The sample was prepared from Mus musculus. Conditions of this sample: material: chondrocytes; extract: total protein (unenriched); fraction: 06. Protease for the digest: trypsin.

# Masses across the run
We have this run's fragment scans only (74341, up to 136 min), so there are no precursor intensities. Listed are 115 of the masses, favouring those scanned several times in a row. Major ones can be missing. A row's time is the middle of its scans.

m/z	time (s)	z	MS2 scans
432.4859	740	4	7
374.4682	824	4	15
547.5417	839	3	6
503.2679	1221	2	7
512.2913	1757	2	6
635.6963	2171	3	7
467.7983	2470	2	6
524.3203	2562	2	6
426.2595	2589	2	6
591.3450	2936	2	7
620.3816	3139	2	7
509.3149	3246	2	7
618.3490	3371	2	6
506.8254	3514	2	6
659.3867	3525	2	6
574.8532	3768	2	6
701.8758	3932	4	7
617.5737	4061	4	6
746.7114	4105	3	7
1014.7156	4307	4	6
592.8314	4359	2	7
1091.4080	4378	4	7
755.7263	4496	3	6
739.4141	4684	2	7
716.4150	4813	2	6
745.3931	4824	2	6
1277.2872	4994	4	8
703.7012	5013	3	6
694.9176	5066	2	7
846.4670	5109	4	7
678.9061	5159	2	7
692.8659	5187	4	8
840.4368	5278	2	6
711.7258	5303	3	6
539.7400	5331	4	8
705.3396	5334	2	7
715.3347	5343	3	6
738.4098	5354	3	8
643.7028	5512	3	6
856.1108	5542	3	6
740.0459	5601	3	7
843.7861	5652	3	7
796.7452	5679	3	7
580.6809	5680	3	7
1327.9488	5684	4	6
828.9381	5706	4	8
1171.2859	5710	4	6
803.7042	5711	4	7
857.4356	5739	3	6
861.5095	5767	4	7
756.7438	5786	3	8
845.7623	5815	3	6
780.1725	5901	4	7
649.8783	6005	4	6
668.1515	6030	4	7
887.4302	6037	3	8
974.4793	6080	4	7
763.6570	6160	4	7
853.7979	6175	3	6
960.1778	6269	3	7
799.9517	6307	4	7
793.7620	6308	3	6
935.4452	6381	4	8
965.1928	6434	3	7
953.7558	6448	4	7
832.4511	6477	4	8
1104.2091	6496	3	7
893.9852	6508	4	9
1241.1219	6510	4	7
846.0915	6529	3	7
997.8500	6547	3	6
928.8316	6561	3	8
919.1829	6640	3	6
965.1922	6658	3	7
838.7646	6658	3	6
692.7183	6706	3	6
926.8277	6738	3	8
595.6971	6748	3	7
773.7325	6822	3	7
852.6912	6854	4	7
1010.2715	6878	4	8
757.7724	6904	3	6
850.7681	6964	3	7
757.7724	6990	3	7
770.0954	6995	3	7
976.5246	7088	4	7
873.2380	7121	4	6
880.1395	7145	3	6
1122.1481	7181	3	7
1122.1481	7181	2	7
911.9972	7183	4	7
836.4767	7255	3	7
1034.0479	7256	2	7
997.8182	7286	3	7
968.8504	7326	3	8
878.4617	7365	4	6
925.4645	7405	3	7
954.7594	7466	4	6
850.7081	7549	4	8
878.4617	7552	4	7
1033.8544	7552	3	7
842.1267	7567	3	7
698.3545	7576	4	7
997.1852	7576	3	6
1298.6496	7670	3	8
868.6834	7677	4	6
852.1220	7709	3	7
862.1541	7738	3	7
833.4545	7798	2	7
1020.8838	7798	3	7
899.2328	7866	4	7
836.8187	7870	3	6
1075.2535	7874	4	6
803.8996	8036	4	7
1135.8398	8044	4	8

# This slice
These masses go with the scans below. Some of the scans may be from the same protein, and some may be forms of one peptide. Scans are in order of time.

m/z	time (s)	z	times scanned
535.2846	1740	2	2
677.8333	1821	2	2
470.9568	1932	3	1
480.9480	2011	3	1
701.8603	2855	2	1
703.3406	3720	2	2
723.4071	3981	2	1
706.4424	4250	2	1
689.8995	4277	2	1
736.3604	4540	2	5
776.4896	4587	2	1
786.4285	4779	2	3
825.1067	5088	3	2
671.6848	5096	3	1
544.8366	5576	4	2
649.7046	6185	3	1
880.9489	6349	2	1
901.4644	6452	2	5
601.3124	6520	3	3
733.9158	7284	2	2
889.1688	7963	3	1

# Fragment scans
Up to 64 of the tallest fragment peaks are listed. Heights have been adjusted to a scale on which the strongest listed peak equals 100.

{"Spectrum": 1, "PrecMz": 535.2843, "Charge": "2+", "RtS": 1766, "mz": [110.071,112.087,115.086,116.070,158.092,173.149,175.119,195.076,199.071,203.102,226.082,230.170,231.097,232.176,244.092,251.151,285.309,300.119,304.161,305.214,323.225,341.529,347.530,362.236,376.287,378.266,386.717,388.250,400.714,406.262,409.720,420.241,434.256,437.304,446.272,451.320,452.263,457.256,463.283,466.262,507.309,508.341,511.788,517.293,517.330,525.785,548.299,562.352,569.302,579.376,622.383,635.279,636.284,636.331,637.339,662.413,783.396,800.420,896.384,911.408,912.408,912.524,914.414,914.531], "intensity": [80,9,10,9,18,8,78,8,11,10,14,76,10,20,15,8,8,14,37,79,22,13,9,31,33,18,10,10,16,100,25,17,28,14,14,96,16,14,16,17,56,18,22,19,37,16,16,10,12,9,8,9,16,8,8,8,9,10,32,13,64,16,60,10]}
Peak annotations: nothing assigned
Sequence: no reliable match

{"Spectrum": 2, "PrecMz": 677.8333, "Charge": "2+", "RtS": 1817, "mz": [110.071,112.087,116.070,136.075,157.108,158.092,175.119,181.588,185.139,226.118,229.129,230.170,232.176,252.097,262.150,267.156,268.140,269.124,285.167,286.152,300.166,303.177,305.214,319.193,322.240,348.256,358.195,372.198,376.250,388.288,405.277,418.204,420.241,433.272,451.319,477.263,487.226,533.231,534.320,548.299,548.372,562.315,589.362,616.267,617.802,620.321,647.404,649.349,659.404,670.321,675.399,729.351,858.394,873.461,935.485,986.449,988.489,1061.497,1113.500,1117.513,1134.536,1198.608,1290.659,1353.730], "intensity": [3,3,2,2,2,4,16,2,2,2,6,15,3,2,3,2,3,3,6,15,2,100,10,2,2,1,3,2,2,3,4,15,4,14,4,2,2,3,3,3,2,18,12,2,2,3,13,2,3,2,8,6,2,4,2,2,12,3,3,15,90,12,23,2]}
Peak annotations: y1+ 175.119, y2+ 303.177, y3+ 418.204, y4+ 533.231, b1+ 433.272, b2+ 562.315, b3+ 675.399, y1-H2O+ 157.108, y1-NH3+ 158.092, y2-H2O+ 285.167, y2-NH3+ 286.152, y5-CH4SO+ 616.267, y6-CH4SO+ 729.351, y7-CH4SO+ 858.394, b5-CH4SO+ 873.461, b6-CH4SO+ 988.489, a1+ 405.277, a2+ 534.320, a3+ 647.404, R-NH3 immonium 112.087, whole tag 305.214
Sequence: [+304.2071]-QEIM[+15.9949]DDQR [99%]
From: ESF1 homolog (Esf1, Q3V1V3)

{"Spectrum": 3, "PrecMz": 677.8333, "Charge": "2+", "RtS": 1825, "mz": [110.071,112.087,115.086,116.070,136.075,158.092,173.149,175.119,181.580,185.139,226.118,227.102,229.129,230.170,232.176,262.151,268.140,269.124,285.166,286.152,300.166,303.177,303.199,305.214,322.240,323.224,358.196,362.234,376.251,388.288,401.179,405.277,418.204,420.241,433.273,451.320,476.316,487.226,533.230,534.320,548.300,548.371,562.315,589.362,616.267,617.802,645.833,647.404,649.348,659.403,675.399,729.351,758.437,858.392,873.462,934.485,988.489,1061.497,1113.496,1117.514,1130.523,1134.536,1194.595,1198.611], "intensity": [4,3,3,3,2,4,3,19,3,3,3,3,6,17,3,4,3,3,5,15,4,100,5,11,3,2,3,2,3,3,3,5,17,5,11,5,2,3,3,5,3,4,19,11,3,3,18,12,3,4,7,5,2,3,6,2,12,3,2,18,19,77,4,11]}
Same precursor as scan 2 and at about the same time. The peaks in common include that scan's b1+, b2+, b3+, y1+, y2+, y3+ and y4+.
Peak annotations: y1+ 175.119, y2+ 303.177, y3+ 418.204, y4+ 533.230, b1+ 433.273, b2+ 562.315, b3+ 675.399, y1-NH3+ 158.092, y2-H2O+ 285.166, y2-NH3+ 286.152, y3-NH3+ 401.179, y5-CH4SO+ 616.267, y6-CH4SO+ 729.351, y7-CH4SO+ 858.392, b4-CH4SO+ 758.437, b5-CH4SO+ 873.462, b6-CH4SO+ 988.489, a1+ 405.277, a2+ 534.320, a3+ 647.404, parent-CH4SO++ 645.833, R-NH3 immonium 112.087, whole tag 305.214
Sequence: [+304.2071]-QEIM[+15.9949]DDQR [99%]
From: ESF1 homolog (Esf1, Q3V1V3)

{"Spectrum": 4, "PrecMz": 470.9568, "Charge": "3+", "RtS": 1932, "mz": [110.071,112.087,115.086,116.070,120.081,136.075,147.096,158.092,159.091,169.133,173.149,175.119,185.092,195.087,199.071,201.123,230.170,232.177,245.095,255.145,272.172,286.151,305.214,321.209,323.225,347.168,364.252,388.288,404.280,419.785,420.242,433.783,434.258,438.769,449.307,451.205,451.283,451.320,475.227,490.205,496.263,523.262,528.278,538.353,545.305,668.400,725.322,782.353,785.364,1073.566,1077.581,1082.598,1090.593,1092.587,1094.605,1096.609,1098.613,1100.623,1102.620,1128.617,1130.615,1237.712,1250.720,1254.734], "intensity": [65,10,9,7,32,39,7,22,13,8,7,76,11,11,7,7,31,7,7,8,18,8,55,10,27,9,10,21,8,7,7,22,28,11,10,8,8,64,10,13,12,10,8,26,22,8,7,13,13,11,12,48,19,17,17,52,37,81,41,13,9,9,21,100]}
Peak annotations: nothing assigned
Sequence: none found

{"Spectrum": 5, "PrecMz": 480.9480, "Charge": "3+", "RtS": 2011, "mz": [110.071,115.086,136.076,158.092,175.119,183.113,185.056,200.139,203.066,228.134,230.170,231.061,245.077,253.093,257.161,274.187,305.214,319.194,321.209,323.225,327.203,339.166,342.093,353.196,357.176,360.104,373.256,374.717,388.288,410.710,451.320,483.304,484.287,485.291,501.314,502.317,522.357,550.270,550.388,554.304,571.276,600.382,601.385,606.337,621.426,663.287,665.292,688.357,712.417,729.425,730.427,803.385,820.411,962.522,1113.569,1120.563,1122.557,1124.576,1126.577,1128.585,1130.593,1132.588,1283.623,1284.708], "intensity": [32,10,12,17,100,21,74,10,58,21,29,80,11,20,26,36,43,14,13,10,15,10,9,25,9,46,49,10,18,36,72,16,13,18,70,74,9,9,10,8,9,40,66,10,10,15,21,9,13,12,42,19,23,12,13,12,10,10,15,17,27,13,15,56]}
Peak annotations: y1+ 451.320, y2+ 550.388, y3+ 621.426, b3++ 353.196, b4+ 820.411, b4++ 410.710, b3-NH3+ 688.357, b4-NH3+ 803.385, whole tag 305.214
Sequence: [+304.2071]-REDDAVK[+304.2071] [90%]
From: Pseudouridylate synthase TRUB1 (Trub1, Q8C0D0)

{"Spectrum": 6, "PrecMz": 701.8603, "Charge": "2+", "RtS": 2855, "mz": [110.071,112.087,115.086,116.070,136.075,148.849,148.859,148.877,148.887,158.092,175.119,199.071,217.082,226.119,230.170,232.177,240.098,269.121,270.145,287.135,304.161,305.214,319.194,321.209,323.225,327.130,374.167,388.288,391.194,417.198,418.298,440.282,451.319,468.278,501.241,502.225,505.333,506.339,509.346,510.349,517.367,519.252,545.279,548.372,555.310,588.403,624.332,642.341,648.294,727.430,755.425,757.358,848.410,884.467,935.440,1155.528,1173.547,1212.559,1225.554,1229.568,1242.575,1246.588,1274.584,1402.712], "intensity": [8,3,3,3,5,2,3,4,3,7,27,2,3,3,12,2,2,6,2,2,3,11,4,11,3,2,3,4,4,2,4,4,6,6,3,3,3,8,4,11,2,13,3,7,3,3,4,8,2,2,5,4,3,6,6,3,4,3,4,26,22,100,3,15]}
Peak annotations: y1+ 175.119, y2+ 304.161, y3+ 391.194, y4+ 519.252, y5+ 648.294, y7+ 848.410, y8+ 935.440, b1+ 468.278, b2+ 555.310, b3+ 642.341, b4+ 755.425, b5+ 884.467, y1-NH3+ 158.092, y2-NH3+ 287.135, y3-NH3+ 374.167, y4-H2O+ 501.241, y4-NH3+ 502.225, b3-H2O+ 624.332, a1+ 440.282, a4+ 727.430, parent+ 1402.712, internal SSLE 417.198, R-NH3 immonium 112.087, Y immonium 136.075, whole tag 305.214
Sequence: [+304.2071]-YSSLEQSER [99%]
From: Snurportin-1 (Snupn, Q80W37)

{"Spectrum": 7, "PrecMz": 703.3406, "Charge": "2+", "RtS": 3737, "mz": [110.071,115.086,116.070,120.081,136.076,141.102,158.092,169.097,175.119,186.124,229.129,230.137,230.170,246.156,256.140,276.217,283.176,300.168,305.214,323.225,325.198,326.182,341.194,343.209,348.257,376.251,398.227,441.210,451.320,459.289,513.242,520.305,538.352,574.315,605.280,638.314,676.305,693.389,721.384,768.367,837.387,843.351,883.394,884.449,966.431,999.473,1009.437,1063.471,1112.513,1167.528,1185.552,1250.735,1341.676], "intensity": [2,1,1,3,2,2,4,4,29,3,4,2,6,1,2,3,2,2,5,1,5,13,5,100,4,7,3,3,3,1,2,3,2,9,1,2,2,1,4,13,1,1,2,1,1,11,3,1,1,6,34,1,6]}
Peak annotations: y1+ 175.119, y2+ 246.156, y3+ 343.209, y6+ 768.367, y7+ 883.394, b1+ 376.251, b3+ 638.314, b6+ 1063.471, y1-NH3+ 158.092, y2-NH3+ 229.129, y3-H2O+ 325.198, y3-NH3+ 326.182, y4-NH3+ 441.210, y8-CH4SO+ 966.431, b2-CH4SO+ 459.289, b3-CH4SO+ 574.315, b4-CH4SO+ 721.384, b5-CH4SO+ 884.449, b6-CH4SO+ 999.473, a1+ 348.257, internal PA-CO 141.102, internal PA 169.097, F immonium 120.081, Y immonium 136.076, whole tag 305.214
Sequence: [+304.2071]-AM[+15.9949]DFYDPAR [99%]
From: Bifunctional 3'-phosphoadenosine 5'-phosphosulfate synthase 2 (Papss2, O88428)

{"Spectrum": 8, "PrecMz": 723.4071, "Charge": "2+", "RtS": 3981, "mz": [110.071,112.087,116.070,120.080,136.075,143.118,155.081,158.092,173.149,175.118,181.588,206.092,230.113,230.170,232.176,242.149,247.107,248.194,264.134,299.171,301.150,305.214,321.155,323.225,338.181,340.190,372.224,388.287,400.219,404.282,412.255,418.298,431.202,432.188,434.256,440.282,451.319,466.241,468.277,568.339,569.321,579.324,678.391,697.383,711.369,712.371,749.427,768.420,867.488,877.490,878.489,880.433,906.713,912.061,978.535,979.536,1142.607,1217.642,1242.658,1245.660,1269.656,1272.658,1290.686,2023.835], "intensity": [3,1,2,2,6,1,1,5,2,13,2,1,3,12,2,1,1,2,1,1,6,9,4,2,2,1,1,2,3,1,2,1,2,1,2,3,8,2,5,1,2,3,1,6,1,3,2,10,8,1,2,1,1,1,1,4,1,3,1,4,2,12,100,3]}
Peak annotations: y1+ 175.118, y2+ 338.181, y3+ 466.241, y4+ 579.324, y5+ 678.391, y6+ 749.427, y7+ 877.490, y8+ 978.535, b1+ 468.277, b2+ 569.321, b3+ 697.383, b4+ 768.420, b5+ 867.488, y1-NH3+ 158.092, y2-NH3+ 321.155, a1+ 440.282, internal QAV 299.171, internal TQA 301.150, internal TQAV 400.219, internal QAVI 412.255, R-NH3 immonium 112.087, Y immonium 136.075, whole tag 305.214
Sequence: [+304.2071]-YTQAVIQYR [99%]
From: Peptidyl-prolyl cis-trans isomerase FKBP5 (Fkbp5, Q64378)

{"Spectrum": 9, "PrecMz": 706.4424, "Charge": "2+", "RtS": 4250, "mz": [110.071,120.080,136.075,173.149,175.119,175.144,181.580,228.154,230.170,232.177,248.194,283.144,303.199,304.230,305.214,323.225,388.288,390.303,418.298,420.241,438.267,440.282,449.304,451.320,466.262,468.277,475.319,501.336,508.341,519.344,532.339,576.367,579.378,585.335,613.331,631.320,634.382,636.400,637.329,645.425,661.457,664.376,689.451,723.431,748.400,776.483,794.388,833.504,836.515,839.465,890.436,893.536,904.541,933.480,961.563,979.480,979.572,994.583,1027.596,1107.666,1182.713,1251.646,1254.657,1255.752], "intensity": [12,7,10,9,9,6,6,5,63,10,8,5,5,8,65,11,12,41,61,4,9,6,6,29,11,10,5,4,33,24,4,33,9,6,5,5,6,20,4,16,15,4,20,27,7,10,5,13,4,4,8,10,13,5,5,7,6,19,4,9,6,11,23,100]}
Peak annotations: y1+ 451.320, y2+ 508.341, y3+ 579.378, y4+ 636.400, y5+ 723.431, y6+ 836.515, y7+ 893.536, y8+ 994.583, b1+ 418.298, b2+ 519.344, b3+ 576.367, b4+ 689.451, b5+ 776.483, b6+ 833.504, b7+ 904.541, b8+ 961.563, y7-H2O++ 438.267, b2-H2O+ 501.336, a1+ 390.303, a4+ 661.457, whole tag 305.214
Sequence: [+304.2071]-LTGLSGAGK[+304.2071] [99%]
From: Bifunctional 3'-phosphoadenosine 5'-phosphosulfate synthase 2 (Papss2, O88428) (or a close relative)

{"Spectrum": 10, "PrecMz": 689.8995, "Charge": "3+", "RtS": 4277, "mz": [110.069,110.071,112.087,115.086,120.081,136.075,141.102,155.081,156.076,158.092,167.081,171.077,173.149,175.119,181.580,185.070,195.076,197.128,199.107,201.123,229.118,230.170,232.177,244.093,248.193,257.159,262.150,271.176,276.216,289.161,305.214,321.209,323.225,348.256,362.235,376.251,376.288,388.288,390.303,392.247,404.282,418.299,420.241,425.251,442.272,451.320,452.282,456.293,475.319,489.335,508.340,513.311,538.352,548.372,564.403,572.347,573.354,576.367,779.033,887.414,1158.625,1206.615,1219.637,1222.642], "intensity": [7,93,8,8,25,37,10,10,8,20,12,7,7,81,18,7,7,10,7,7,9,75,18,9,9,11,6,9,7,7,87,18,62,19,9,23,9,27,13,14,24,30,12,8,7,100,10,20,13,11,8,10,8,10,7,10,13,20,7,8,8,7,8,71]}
Peak annotations: nothing assigned
Sequence: no peptide assigned

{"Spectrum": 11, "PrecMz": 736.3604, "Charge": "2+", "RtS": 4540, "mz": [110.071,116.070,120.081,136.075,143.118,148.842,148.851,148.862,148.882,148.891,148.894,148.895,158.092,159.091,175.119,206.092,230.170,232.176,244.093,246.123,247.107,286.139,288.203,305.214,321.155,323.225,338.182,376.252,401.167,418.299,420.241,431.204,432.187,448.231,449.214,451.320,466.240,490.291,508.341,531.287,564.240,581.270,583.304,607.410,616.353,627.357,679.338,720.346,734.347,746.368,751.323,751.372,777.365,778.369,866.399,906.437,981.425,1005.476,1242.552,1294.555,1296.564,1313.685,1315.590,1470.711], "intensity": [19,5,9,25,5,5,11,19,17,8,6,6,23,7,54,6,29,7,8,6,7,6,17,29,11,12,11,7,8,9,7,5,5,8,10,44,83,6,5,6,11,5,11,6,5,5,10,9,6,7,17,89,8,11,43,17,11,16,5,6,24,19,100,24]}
Peak annotations: y1+ 175.119, y2+ 338.182, y3+ 466.240, y4+ 581.270, y6+ 751.372, y7+ 866.399, y8+ 981.425, b4+ 778.369, y1-NH3+ 158.092, y2-NH3+ 321.155, y3-H2O+ 448.231, y3-NH3+ 449.214, y4-NH3+ 564.240, y6-NH3+ 734.347, internal DGL 286.139, internal DDGL 401.167, Y immonium 136.075, W immonium 159.091, whole tag 305.214
Sequence: [+304.2071]-WDDGLDQYR [99%]
From: Bifunctional 3'-phosphoadenosine 5'-phosphosulfate synthase 2 (Papss2, O88428)

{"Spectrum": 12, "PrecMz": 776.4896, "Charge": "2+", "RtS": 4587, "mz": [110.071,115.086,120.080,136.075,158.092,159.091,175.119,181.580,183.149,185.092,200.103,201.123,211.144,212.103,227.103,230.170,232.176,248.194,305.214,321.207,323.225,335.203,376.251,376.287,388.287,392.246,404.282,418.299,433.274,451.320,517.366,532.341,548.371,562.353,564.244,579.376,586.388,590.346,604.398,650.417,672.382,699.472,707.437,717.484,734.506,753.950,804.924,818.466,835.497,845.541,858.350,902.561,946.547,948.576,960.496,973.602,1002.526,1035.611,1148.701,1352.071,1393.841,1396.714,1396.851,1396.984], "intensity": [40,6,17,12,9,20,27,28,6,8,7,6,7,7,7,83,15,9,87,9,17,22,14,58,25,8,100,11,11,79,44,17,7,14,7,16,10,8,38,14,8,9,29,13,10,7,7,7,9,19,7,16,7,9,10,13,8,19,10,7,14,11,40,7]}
Peak annotations: y1+ 451.320, y2+ 579.376, y3+ 650.417, y4+ 707.437, y5+ 835.497, y6+ 948.576, y7+ 1035.611, y8+ 1148.701, b1+ 404.282, b2+ 517.366, b3+ 604.398, b4+ 717.484, b5+ 845.541, b6+ 902.561, b7+ 973.602, y2-NH3+ 562.353, y5-NH3+ 818.466, b3-H2O+ 586.388, b4-H2O+ 699.472, a1+ 376.287, internal AQ 200.103, internal IS 201.123, whole tag 305.214
Sequence: [+304.2071]-VISLQGAQK[+304.2071] [99%]
From: Procollagen galactosyltransferase 1 (Colgalt1, Q8K297)

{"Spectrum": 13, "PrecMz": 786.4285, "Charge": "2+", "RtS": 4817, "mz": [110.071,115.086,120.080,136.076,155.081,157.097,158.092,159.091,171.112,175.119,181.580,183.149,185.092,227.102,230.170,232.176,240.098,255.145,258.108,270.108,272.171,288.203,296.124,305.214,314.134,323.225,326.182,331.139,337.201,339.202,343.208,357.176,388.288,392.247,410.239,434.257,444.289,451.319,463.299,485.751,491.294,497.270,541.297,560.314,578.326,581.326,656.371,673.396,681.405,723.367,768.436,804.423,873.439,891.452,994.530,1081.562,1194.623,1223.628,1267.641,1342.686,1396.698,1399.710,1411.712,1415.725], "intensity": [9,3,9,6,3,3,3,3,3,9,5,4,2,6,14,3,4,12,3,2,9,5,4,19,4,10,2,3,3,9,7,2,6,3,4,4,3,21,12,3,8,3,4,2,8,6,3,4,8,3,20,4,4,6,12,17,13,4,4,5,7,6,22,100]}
Peak annotations: y1+ 175.119, y2+ 272.171, y3+ 343.208, y6+ 681.405, y7+ 768.436, y9+ 994.530, y10+ 1081.562, b1+ 491.294, b2+ 578.326, b4+ 804.423, b5+ 891.452, y1-NH3+ 158.092, y2-NH3+ 255.145, y3-NH3+ 326.182, b2-H2O+ 560.314, b5-H2O+ 873.439, a1+ 463.299, internal SPE-H2O 296.124, internal SPE 314.134, internal PLQ 339.202, internal PLQA 410.239, W immonium 159.091, whole tag 305.214
Sequence: [+304.2071]-WSPESPLQAPR [99%]
From: Procollagen galactosyltransferase 1 (Colgalt1, Q8K297)

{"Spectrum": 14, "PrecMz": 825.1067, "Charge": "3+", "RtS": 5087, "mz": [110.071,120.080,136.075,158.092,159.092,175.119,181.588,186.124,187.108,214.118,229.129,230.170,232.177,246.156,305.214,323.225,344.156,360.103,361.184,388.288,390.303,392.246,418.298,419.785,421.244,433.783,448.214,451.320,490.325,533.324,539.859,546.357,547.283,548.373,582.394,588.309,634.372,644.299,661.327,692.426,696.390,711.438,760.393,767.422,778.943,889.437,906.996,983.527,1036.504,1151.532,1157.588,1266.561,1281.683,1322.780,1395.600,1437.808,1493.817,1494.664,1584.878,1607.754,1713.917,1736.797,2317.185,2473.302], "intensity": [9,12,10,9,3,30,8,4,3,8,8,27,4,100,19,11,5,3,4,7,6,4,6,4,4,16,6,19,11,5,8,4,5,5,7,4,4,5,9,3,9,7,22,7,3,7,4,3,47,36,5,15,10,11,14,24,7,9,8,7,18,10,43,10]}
Peak annotations: y1+ 175.119, y2+ 246.156, y3+ 361.184, y4+ 448.214, y5+ 547.283, y6+ 661.327, y7+ 760.393, y8+ 889.437, y9+ 1036.504, y10+ 1151.532, y11+ 1266.561, y12+ 1395.600, y13+ 1494.664, y14+ 1607.754, y15+ 1736.797, b2++ 433.783, b3++ 490.325, b4++ 539.859, b6+ 1322.780, b7+ 1437.808, b8+ 1584.878, b9+ 1713.917, b10++ 906.996, y1-NH3+ 158.092, y2-NH3+ 229.129, y3-NH3+ 344.156, y6-NH3+ 644.299, parent+ 2473.302, internal VN-CO 186.124, internal VS 187.108, internal VN 214.118, internal EDD 360.103, F immonium 120.080, whole tag 305.214
Sequence: [+304.2071]-K[+304.2071]ELVEDDFEVNVSDAR [99%]
From: ESF1 homolog (Esf1, Q3V1V3)

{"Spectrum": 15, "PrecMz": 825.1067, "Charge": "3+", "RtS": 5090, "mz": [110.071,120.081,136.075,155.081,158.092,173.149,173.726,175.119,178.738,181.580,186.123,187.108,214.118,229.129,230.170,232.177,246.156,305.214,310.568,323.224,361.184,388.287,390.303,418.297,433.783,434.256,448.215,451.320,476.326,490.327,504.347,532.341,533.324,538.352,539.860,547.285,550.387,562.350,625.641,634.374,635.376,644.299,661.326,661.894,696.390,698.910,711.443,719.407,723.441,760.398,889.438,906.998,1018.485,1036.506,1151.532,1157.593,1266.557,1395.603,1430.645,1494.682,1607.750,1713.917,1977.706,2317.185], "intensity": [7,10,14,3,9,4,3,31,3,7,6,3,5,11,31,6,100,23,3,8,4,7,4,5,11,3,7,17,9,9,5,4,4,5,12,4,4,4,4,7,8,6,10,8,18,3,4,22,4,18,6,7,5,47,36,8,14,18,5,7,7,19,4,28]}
Same precursor as scan 14 and at about the same time. Shared peaks include scan 14's y7+, y8+, y9+, y10+, y11+, y12+, y13+ and y14+.
Peak annotations: y1+ 175.119, y2+ 246.156, y3+ 361.184, y4+ 448.215, y5+ 547.285, y6+ 661.326, y7+ 760.398, y8+ 889.438, y9+ 1036.506, y10+ 1151.532, y11+ 1266.557, y12+ 1395.603, y13+ 1494.682, y14+ 1607.750, b2++ 433.783, b3++ 490.327, b4++ 539.860, b6++ 661.894, b7++ 719.407, b9+ 1713.917, b10++ 906.998, y1-NH3+ 158.092, y2-NH3+ 229.129, y6-NH3+ 644.299, internal VN-CO 186.123, internal VS 187.108, internal VN 214.118, F immonium 120.081, whole tag 305.214
Sequence: [+304.2071]-K[+304.2071]ELVEDDFEVNVSDAR [99%]
From: ESF1 homolog (Esf1, Q3V1V3)

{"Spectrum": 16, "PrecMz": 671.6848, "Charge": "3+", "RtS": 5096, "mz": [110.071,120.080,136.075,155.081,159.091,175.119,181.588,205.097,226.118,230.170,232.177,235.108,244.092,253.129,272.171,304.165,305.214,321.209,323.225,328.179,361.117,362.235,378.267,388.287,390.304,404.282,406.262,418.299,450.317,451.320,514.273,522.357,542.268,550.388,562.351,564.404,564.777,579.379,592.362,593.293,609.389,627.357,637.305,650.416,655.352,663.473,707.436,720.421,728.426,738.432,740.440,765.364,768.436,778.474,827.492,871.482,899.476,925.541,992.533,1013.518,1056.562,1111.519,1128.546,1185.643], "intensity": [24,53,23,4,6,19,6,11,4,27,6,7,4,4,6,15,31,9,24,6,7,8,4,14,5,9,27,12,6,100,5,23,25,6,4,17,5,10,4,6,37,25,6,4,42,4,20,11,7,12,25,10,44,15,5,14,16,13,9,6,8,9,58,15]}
Peak annotations: y1+ 451.320, y2+ 522.357, y3+ 609.389, y4+ 738.432, b5+ 542.268, b6+ 655.352, b6++ 328.179, b7+ 768.436, b8+ 899.476, b9+ 1013.518, b10+ 1128.546, b10++ 564.777, y3-NH3+ 592.362, y4-H2O+ 720.421, b10-NH3+ 1111.519, a5+ 514.273, a6+ 627.357, a7+ 740.440, a8+ 871.482, internal MND 361.117, F immonium 120.080, whole tag 305.214
Sequence: RGEAQLLMNDFESAK[+304.2071] [99%]
From: Peptidyl-prolyl cis-trans isomerase FKBP5 (Fkbp5, Q64378)

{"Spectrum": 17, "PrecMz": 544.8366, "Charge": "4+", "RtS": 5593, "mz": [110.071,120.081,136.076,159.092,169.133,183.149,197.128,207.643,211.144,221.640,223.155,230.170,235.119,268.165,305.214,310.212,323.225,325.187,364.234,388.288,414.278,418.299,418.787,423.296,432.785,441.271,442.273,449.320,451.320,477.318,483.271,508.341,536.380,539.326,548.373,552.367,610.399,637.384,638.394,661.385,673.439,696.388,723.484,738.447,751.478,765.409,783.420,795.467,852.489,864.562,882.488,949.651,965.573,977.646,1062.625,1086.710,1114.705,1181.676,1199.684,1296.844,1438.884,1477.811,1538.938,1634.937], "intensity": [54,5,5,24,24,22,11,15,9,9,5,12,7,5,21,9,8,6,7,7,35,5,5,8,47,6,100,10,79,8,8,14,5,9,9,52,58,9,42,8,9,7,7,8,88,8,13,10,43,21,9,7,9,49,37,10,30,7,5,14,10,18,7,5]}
Peak annotations: y1+ 451.320, y2+ 552.367, y3+ 738.447, y4+ 795.467, y5+ 852.489, y6+ 965.573, y7+ 1062.625, y8+ 1199.684, y11+ 1538.938, b1+ 442.273, b1++ 221.640, b2+ 539.326, b3+ 638.394, b4+ 751.478, b5+ 864.562, b5++ 432.785, b6+ 977.646, b7+ 1114.705, b11+ 1438.884, y8-H2O+ 1181.676, a1+ 414.278, a3+ 610.399, a4+ 723.484, a6+ 949.651, a7+ 1086.710, internal PV-CO 169.133, internal PL-CO 183.149, internal PV 197.128, internal PL 211.144, internal HP 235.119, internal PLG 268.165, internal PVL 310.212, internal PLGG 325.187, internal LLH 364.234, internal PVLL 423.296, internal LLLH 477.318, internal PVLLL 536.380, internal PVLLLH 673.439, H immonium 110.071, W immonium 159.092, whole tag 305.214
Sequence: [+304.2071]-HPVLLLHPLGGWTK[+304.2071] [99%]
From: Bifunctional 3'-phosphoadenosine 5'-phosphosulfate synthase 2 (Papss2, O88428)

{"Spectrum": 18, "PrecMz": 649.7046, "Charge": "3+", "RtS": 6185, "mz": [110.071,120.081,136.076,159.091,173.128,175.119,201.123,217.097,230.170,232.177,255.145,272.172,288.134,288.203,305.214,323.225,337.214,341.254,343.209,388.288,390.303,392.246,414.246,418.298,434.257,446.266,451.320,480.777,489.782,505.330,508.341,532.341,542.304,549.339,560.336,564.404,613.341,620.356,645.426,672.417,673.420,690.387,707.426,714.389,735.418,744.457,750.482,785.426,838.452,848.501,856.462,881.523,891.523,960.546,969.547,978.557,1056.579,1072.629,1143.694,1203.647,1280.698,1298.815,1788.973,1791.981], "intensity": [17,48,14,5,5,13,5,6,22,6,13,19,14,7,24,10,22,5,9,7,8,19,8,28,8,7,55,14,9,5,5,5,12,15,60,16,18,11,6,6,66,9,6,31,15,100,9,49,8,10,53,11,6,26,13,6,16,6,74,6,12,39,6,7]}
Peak annotations: y1+ 175.119, y2+ 272.172, y3+ 343.209, y4+ 414.246, y5+ 542.304, y6+ 613.341, y7+ 714.389, y8+ 785.426, y9+ 856.462, y10+ 969.547, y11+ 1056.579, y12+ 1203.647, b1+ 392.246, b3+ 560.336, b4+ 673.420, b5+ 744.457, b6+ 891.523, b7+ 978.557, y2-NH3+ 255.145, y9-H2O+ 838.452, b7-H2O+ 960.546, a3+ 532.341, a4+ 645.426, internal SL-CO 173.128, internal SL 201.123, F immonium 120.081, whole tag 305.214
Sequence: [+304.2071]-SPALAFSLAATAQAAPR [99%]
From: KH domain-containing RNA-binding protein QKI (Qki, Q9QYS9)

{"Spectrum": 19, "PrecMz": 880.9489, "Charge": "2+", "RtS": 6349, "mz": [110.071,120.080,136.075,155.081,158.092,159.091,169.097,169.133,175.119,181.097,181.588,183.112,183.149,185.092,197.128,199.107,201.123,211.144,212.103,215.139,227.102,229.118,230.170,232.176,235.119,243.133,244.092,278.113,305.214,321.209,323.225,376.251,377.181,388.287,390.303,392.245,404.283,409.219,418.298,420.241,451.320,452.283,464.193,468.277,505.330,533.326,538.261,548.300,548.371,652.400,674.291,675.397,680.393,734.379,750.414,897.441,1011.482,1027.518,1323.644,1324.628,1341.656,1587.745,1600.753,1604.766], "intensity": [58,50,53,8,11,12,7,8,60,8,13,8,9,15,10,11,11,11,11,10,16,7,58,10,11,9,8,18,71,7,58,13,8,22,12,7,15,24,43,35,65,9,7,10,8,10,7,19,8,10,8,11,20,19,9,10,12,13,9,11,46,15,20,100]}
Peak annotations: y1+ 175.119, y3+ 409.219, y4+ 538.261, y6+ 750.414, y8+ 1027.518, y10+ 1341.656, b1+ 420.241, b2+ 548.300, b3+ 734.379, b4+ 897.441, b5+ 1011.482, y1-NH3+ 158.092, y10-H2O+ 1323.644, y10-NH3+ 1324.628, a1+ 392.245, internal YNV 377.181, internal WYN 464.193, F immonium 120.080, Y immonium 136.075, W immonium 159.091, whole tag 305.214
Sequence: [+304.2071]-DQWYNVLEFSR [99%]
From: DCN1-like protein 5 (Dcun1d5, Q9CXV9)

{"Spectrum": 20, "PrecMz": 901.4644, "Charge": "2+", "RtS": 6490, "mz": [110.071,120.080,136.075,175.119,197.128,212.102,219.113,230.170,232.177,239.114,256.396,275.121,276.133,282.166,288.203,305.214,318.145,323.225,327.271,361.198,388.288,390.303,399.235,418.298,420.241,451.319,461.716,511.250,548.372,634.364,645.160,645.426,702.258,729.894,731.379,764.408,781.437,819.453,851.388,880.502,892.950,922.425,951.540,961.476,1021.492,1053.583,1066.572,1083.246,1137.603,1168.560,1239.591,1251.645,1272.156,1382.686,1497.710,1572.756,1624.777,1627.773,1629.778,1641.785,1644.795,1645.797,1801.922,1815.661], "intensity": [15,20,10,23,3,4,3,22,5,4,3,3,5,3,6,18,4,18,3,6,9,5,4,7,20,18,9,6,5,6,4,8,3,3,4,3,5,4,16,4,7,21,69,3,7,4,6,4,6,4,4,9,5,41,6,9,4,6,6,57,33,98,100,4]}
Peak annotations: y1+ 175.119, y2+ 288.203, y5+ 634.364, y6+ 781.437, y7+ 880.502, y8+ 951.540, y9+ 1066.572, y10+ 1137.603, y11+ 1251.645, y12+ 1382.686, b1+ 420.241, b5+ 851.388, b6+ 922.425, b7+ 1021.492, b8+ 1168.560, b9+ 1239.591, y3-NH3+ 399.235, y6-NH3+ 764.408, b11-NH3+ 1497.710, parent-NH3++ 892.950, parent+ 1801.922, F immonium 120.080, whole tag 305.214
Sequence: [+304.2071]-DMNADAVFAFQLR [99%]
From: Bifunctional 3'-phosphoadenosine 5'-phosphosulfate synthase 2 (Papss2, O88428) (or a close relative)

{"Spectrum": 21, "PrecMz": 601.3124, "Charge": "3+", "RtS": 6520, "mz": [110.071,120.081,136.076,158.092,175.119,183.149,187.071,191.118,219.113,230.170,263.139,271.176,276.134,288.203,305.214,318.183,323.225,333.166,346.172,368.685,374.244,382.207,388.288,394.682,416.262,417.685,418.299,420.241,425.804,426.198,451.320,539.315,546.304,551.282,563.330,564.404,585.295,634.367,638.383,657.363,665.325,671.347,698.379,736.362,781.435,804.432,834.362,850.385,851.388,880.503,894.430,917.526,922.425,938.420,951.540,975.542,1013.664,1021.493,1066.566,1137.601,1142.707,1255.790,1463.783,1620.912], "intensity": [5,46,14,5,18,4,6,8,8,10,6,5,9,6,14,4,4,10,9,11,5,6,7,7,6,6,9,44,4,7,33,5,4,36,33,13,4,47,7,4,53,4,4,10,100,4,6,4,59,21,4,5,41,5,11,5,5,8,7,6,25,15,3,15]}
Same neutral mass as scan 20, at another charge and at about the same time. The peaks in common include scan 20's y1+, y2+, y5+, y6+, y7+, y8+, y9+ and y10+.
Peak annotations: y1+ 175.119, y2+ 288.203, y3+ 416.262, y4+ 563.330, y5+ 634.367, y6+ 781.435, y7+ 880.503, y8+ 951.540, y9+ 1066.566, y10+ 1137.601, b1+ 420.241, b2+ 551.282, b3+ 665.325, b4+ 736.362, b5+ 851.388, b6+ 922.425, b7+ 1021.493, y1-NH3+ 158.092, y2-NH3+ 271.176, y4-NH3+ 546.304, b5-NH3+ 834.362, a6+ 894.430, internal AD 187.071, internal FA-CO 191.118, internal FA 219.113, internal FQ 276.134, internal AVF 318.183, F immonium 120.081, whole tag 305.214
Sequence: [+304.2071]-DMNADAVFAFQLR [99%]
From: Bifunctional 3'-phosphoadenosine 5'-phosphosulfate synthase 2 (Papss2, O88428) (or a close relative)

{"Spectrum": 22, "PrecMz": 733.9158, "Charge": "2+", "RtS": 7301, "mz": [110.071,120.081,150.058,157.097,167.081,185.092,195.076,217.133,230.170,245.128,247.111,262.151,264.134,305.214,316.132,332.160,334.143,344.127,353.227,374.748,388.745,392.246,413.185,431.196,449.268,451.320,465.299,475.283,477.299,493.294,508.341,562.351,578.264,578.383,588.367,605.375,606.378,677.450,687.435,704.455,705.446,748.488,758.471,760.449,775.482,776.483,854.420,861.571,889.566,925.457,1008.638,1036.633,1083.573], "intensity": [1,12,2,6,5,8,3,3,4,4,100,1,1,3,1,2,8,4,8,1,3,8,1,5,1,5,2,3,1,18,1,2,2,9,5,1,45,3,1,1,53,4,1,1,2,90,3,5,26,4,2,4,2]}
Peak annotations: y1+ 150.058, y2+ 247.111, y3+ 334.143, y4+ 431.196, y5+ 578.264, b1+ 392.246, b2+ 493.294, b3+ 606.378, b4+ 705.446, b5+ 776.483, b6+ 889.566, b7+ 1036.633, y3-H2O+ 316.132, y4-H2O+ 413.185, b2-H2O+ 475.283, b3-H2O+ 588.367, b4-H2O+ 687.435, b5-H2O+ 758.471, a2+ 465.299, a3+ 578.383, a4+ 677.450, a5+ 748.488, a6+ 861.571, a7+ 1008.638, internal PS-CO 157.097, internal PS-H2O 167.081, internal PS 185.092, internal FP-CO 217.133, internal FP 245.128, internal FPS 332.160, F immonium 120.081, whole tag 305.214
Sequence: [+304.2071]-STIVAIFPSPM [99%]
From: Bifunctional 3'-phosphoadenosine 5'-phosphosulfate synthase 2 (Papss2, O88428)

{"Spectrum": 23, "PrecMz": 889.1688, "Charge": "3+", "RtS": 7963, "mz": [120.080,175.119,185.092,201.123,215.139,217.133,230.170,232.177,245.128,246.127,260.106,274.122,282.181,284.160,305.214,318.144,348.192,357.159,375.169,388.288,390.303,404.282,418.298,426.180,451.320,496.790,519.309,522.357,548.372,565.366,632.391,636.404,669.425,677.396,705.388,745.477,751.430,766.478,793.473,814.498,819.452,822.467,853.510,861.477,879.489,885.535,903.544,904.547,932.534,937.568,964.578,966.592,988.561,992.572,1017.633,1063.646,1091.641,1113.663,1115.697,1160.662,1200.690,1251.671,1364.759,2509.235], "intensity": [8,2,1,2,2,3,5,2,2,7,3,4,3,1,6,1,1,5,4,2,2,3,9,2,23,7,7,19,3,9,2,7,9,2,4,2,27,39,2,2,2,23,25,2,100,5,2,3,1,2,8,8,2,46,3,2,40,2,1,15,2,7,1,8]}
Peak annotations: y1+ 451.320, y2+ 522.357, y3+ 669.425, y4+ 766.478, y5+ 853.510, y6+ 966.592, y7+ 1113.663, y8+ 1200.690, b1+ 418.298, b2+ 565.366, b3+ 636.404, b4+ 751.430, b5+ 822.467, b6+ 879.489, b7+ 992.572, b8+ 1091.641, b9+ 1251.671, b10+ 1364.759, b6-H2O+ 861.477, a1+ 390.303, a7+ 964.578, a8+ 1063.646, internal SP 185.092, internal IS 201.123, internal IT 215.139, internal PF-CO 217.133, internal PF 245.128, internal C[+57.0215]I-CO 246.127, internal VC[+57.0215] 260.106, internal C[+57.0215]I 274.122, internal SFI 348.192, internal C[+57.0215]IT-H2O 357.159, internal C[+57.0215]IT 375.169, F immonium 120.080, whole tag 305.214
Sequence: [+304.2071]-LFADAGLVC[+57.0215]ITSFISPFAK[+304.2071] [99%]
From: Bifunctional 3'-phosphoadenosine 5'-phosphosulfate synthase 2 (Papss2, O88428)

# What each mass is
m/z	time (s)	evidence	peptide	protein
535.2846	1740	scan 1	unlabelled	-
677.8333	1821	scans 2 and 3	[+304.2071]-QEIM[+15.9949]DDQR	Esf1
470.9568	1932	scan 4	unlabelled	-
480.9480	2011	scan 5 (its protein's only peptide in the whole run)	[+304.2071]-REDDAVK[+304.2071]	Trub1 (rests on one peptide)
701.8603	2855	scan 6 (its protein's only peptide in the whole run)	[+304.2071]-YSSLEQSER	Snupn (rests on one peptide)
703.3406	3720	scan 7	[+304.2071]-AM[+15.9949]DFYDPAR	Papss2
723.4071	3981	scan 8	[+304.2071]-YTQAVIQYR	Fkbp5
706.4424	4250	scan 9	[+304.2071]-LTGLSGAGK[+304.2071]	Papss2 (or a close relative)
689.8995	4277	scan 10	unlabelled	-
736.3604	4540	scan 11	[+304.2071]-WDDGLDQYR	Papss2
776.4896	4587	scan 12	[+304.2071]-VISLQGAQK[+304.2071]	Colgalt1
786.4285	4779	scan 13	[+304.2071]-WSPESPLQAPR	Colgalt1
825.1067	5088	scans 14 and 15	[+304.2071]-K[+304.2071]ELVEDDFEVNVSDAR	Esf1
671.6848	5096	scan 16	RGEAQLLMNDFESAK[+304.2071]	Fkbp5
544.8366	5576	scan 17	[+304.2071]-HPVLLLHPLGGWTK[+304.2071]	Papss2
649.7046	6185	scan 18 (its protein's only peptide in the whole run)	[+304.2071]-SPALAFSLAATAQAAPR	Qki (rests on one peptide)
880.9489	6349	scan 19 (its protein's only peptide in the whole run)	[+304.2071]-DQWYNVLEFSR	Dcun1d5 (rests on one peptide)
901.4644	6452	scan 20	[+304.2071]-DMNADAVFAFQLR	Papss2 (or a close relative)
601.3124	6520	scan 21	[+304.2071]-DMNADAVFAFQLR	Papss2 (or a close relative)
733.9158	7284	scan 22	[+304.2071]-STIVAIFPSPM	Papss2
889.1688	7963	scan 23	[+304.2071]-LFADAGLVC[+57.0215]ITSFISPFAK[+304.2071]	Papss2

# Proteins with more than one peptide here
- Scans 2, 3, 14 and 15: 2 peptides of ESF1 homolog (Esf1, Q3V1V3). These scans cover residues 5-12 and 740-755 of its 845 residues.
- Scans 7, 9, 11, 17, 20, 21, 22 and 23: 7 peptides of Bifunctional 3'-phosphoadenosine 5'-phosphosulfate synthase 2 (Papss2, O88428). These scans cover residues 48-56, 110-128, 385-393, 405-417, 442-455, 481-491 and 567-575 of its 621 residues. 2 of the peptides could also come from a close relative.
- Scans 8 and 16: 2 peptides of Peptidyl-prolyl cis-trans isomerase FKBP5 (Fkbp5, Q64378). These scans cover residues 284-292 and 357-371 of its 456 residues.
- Scans 12 and 13: 2 peptides of Procollagen galactosyltransferase 1 (Colgalt1, Q8K297). These scans cover residues 38-48 and 495-503 of its 617 residues.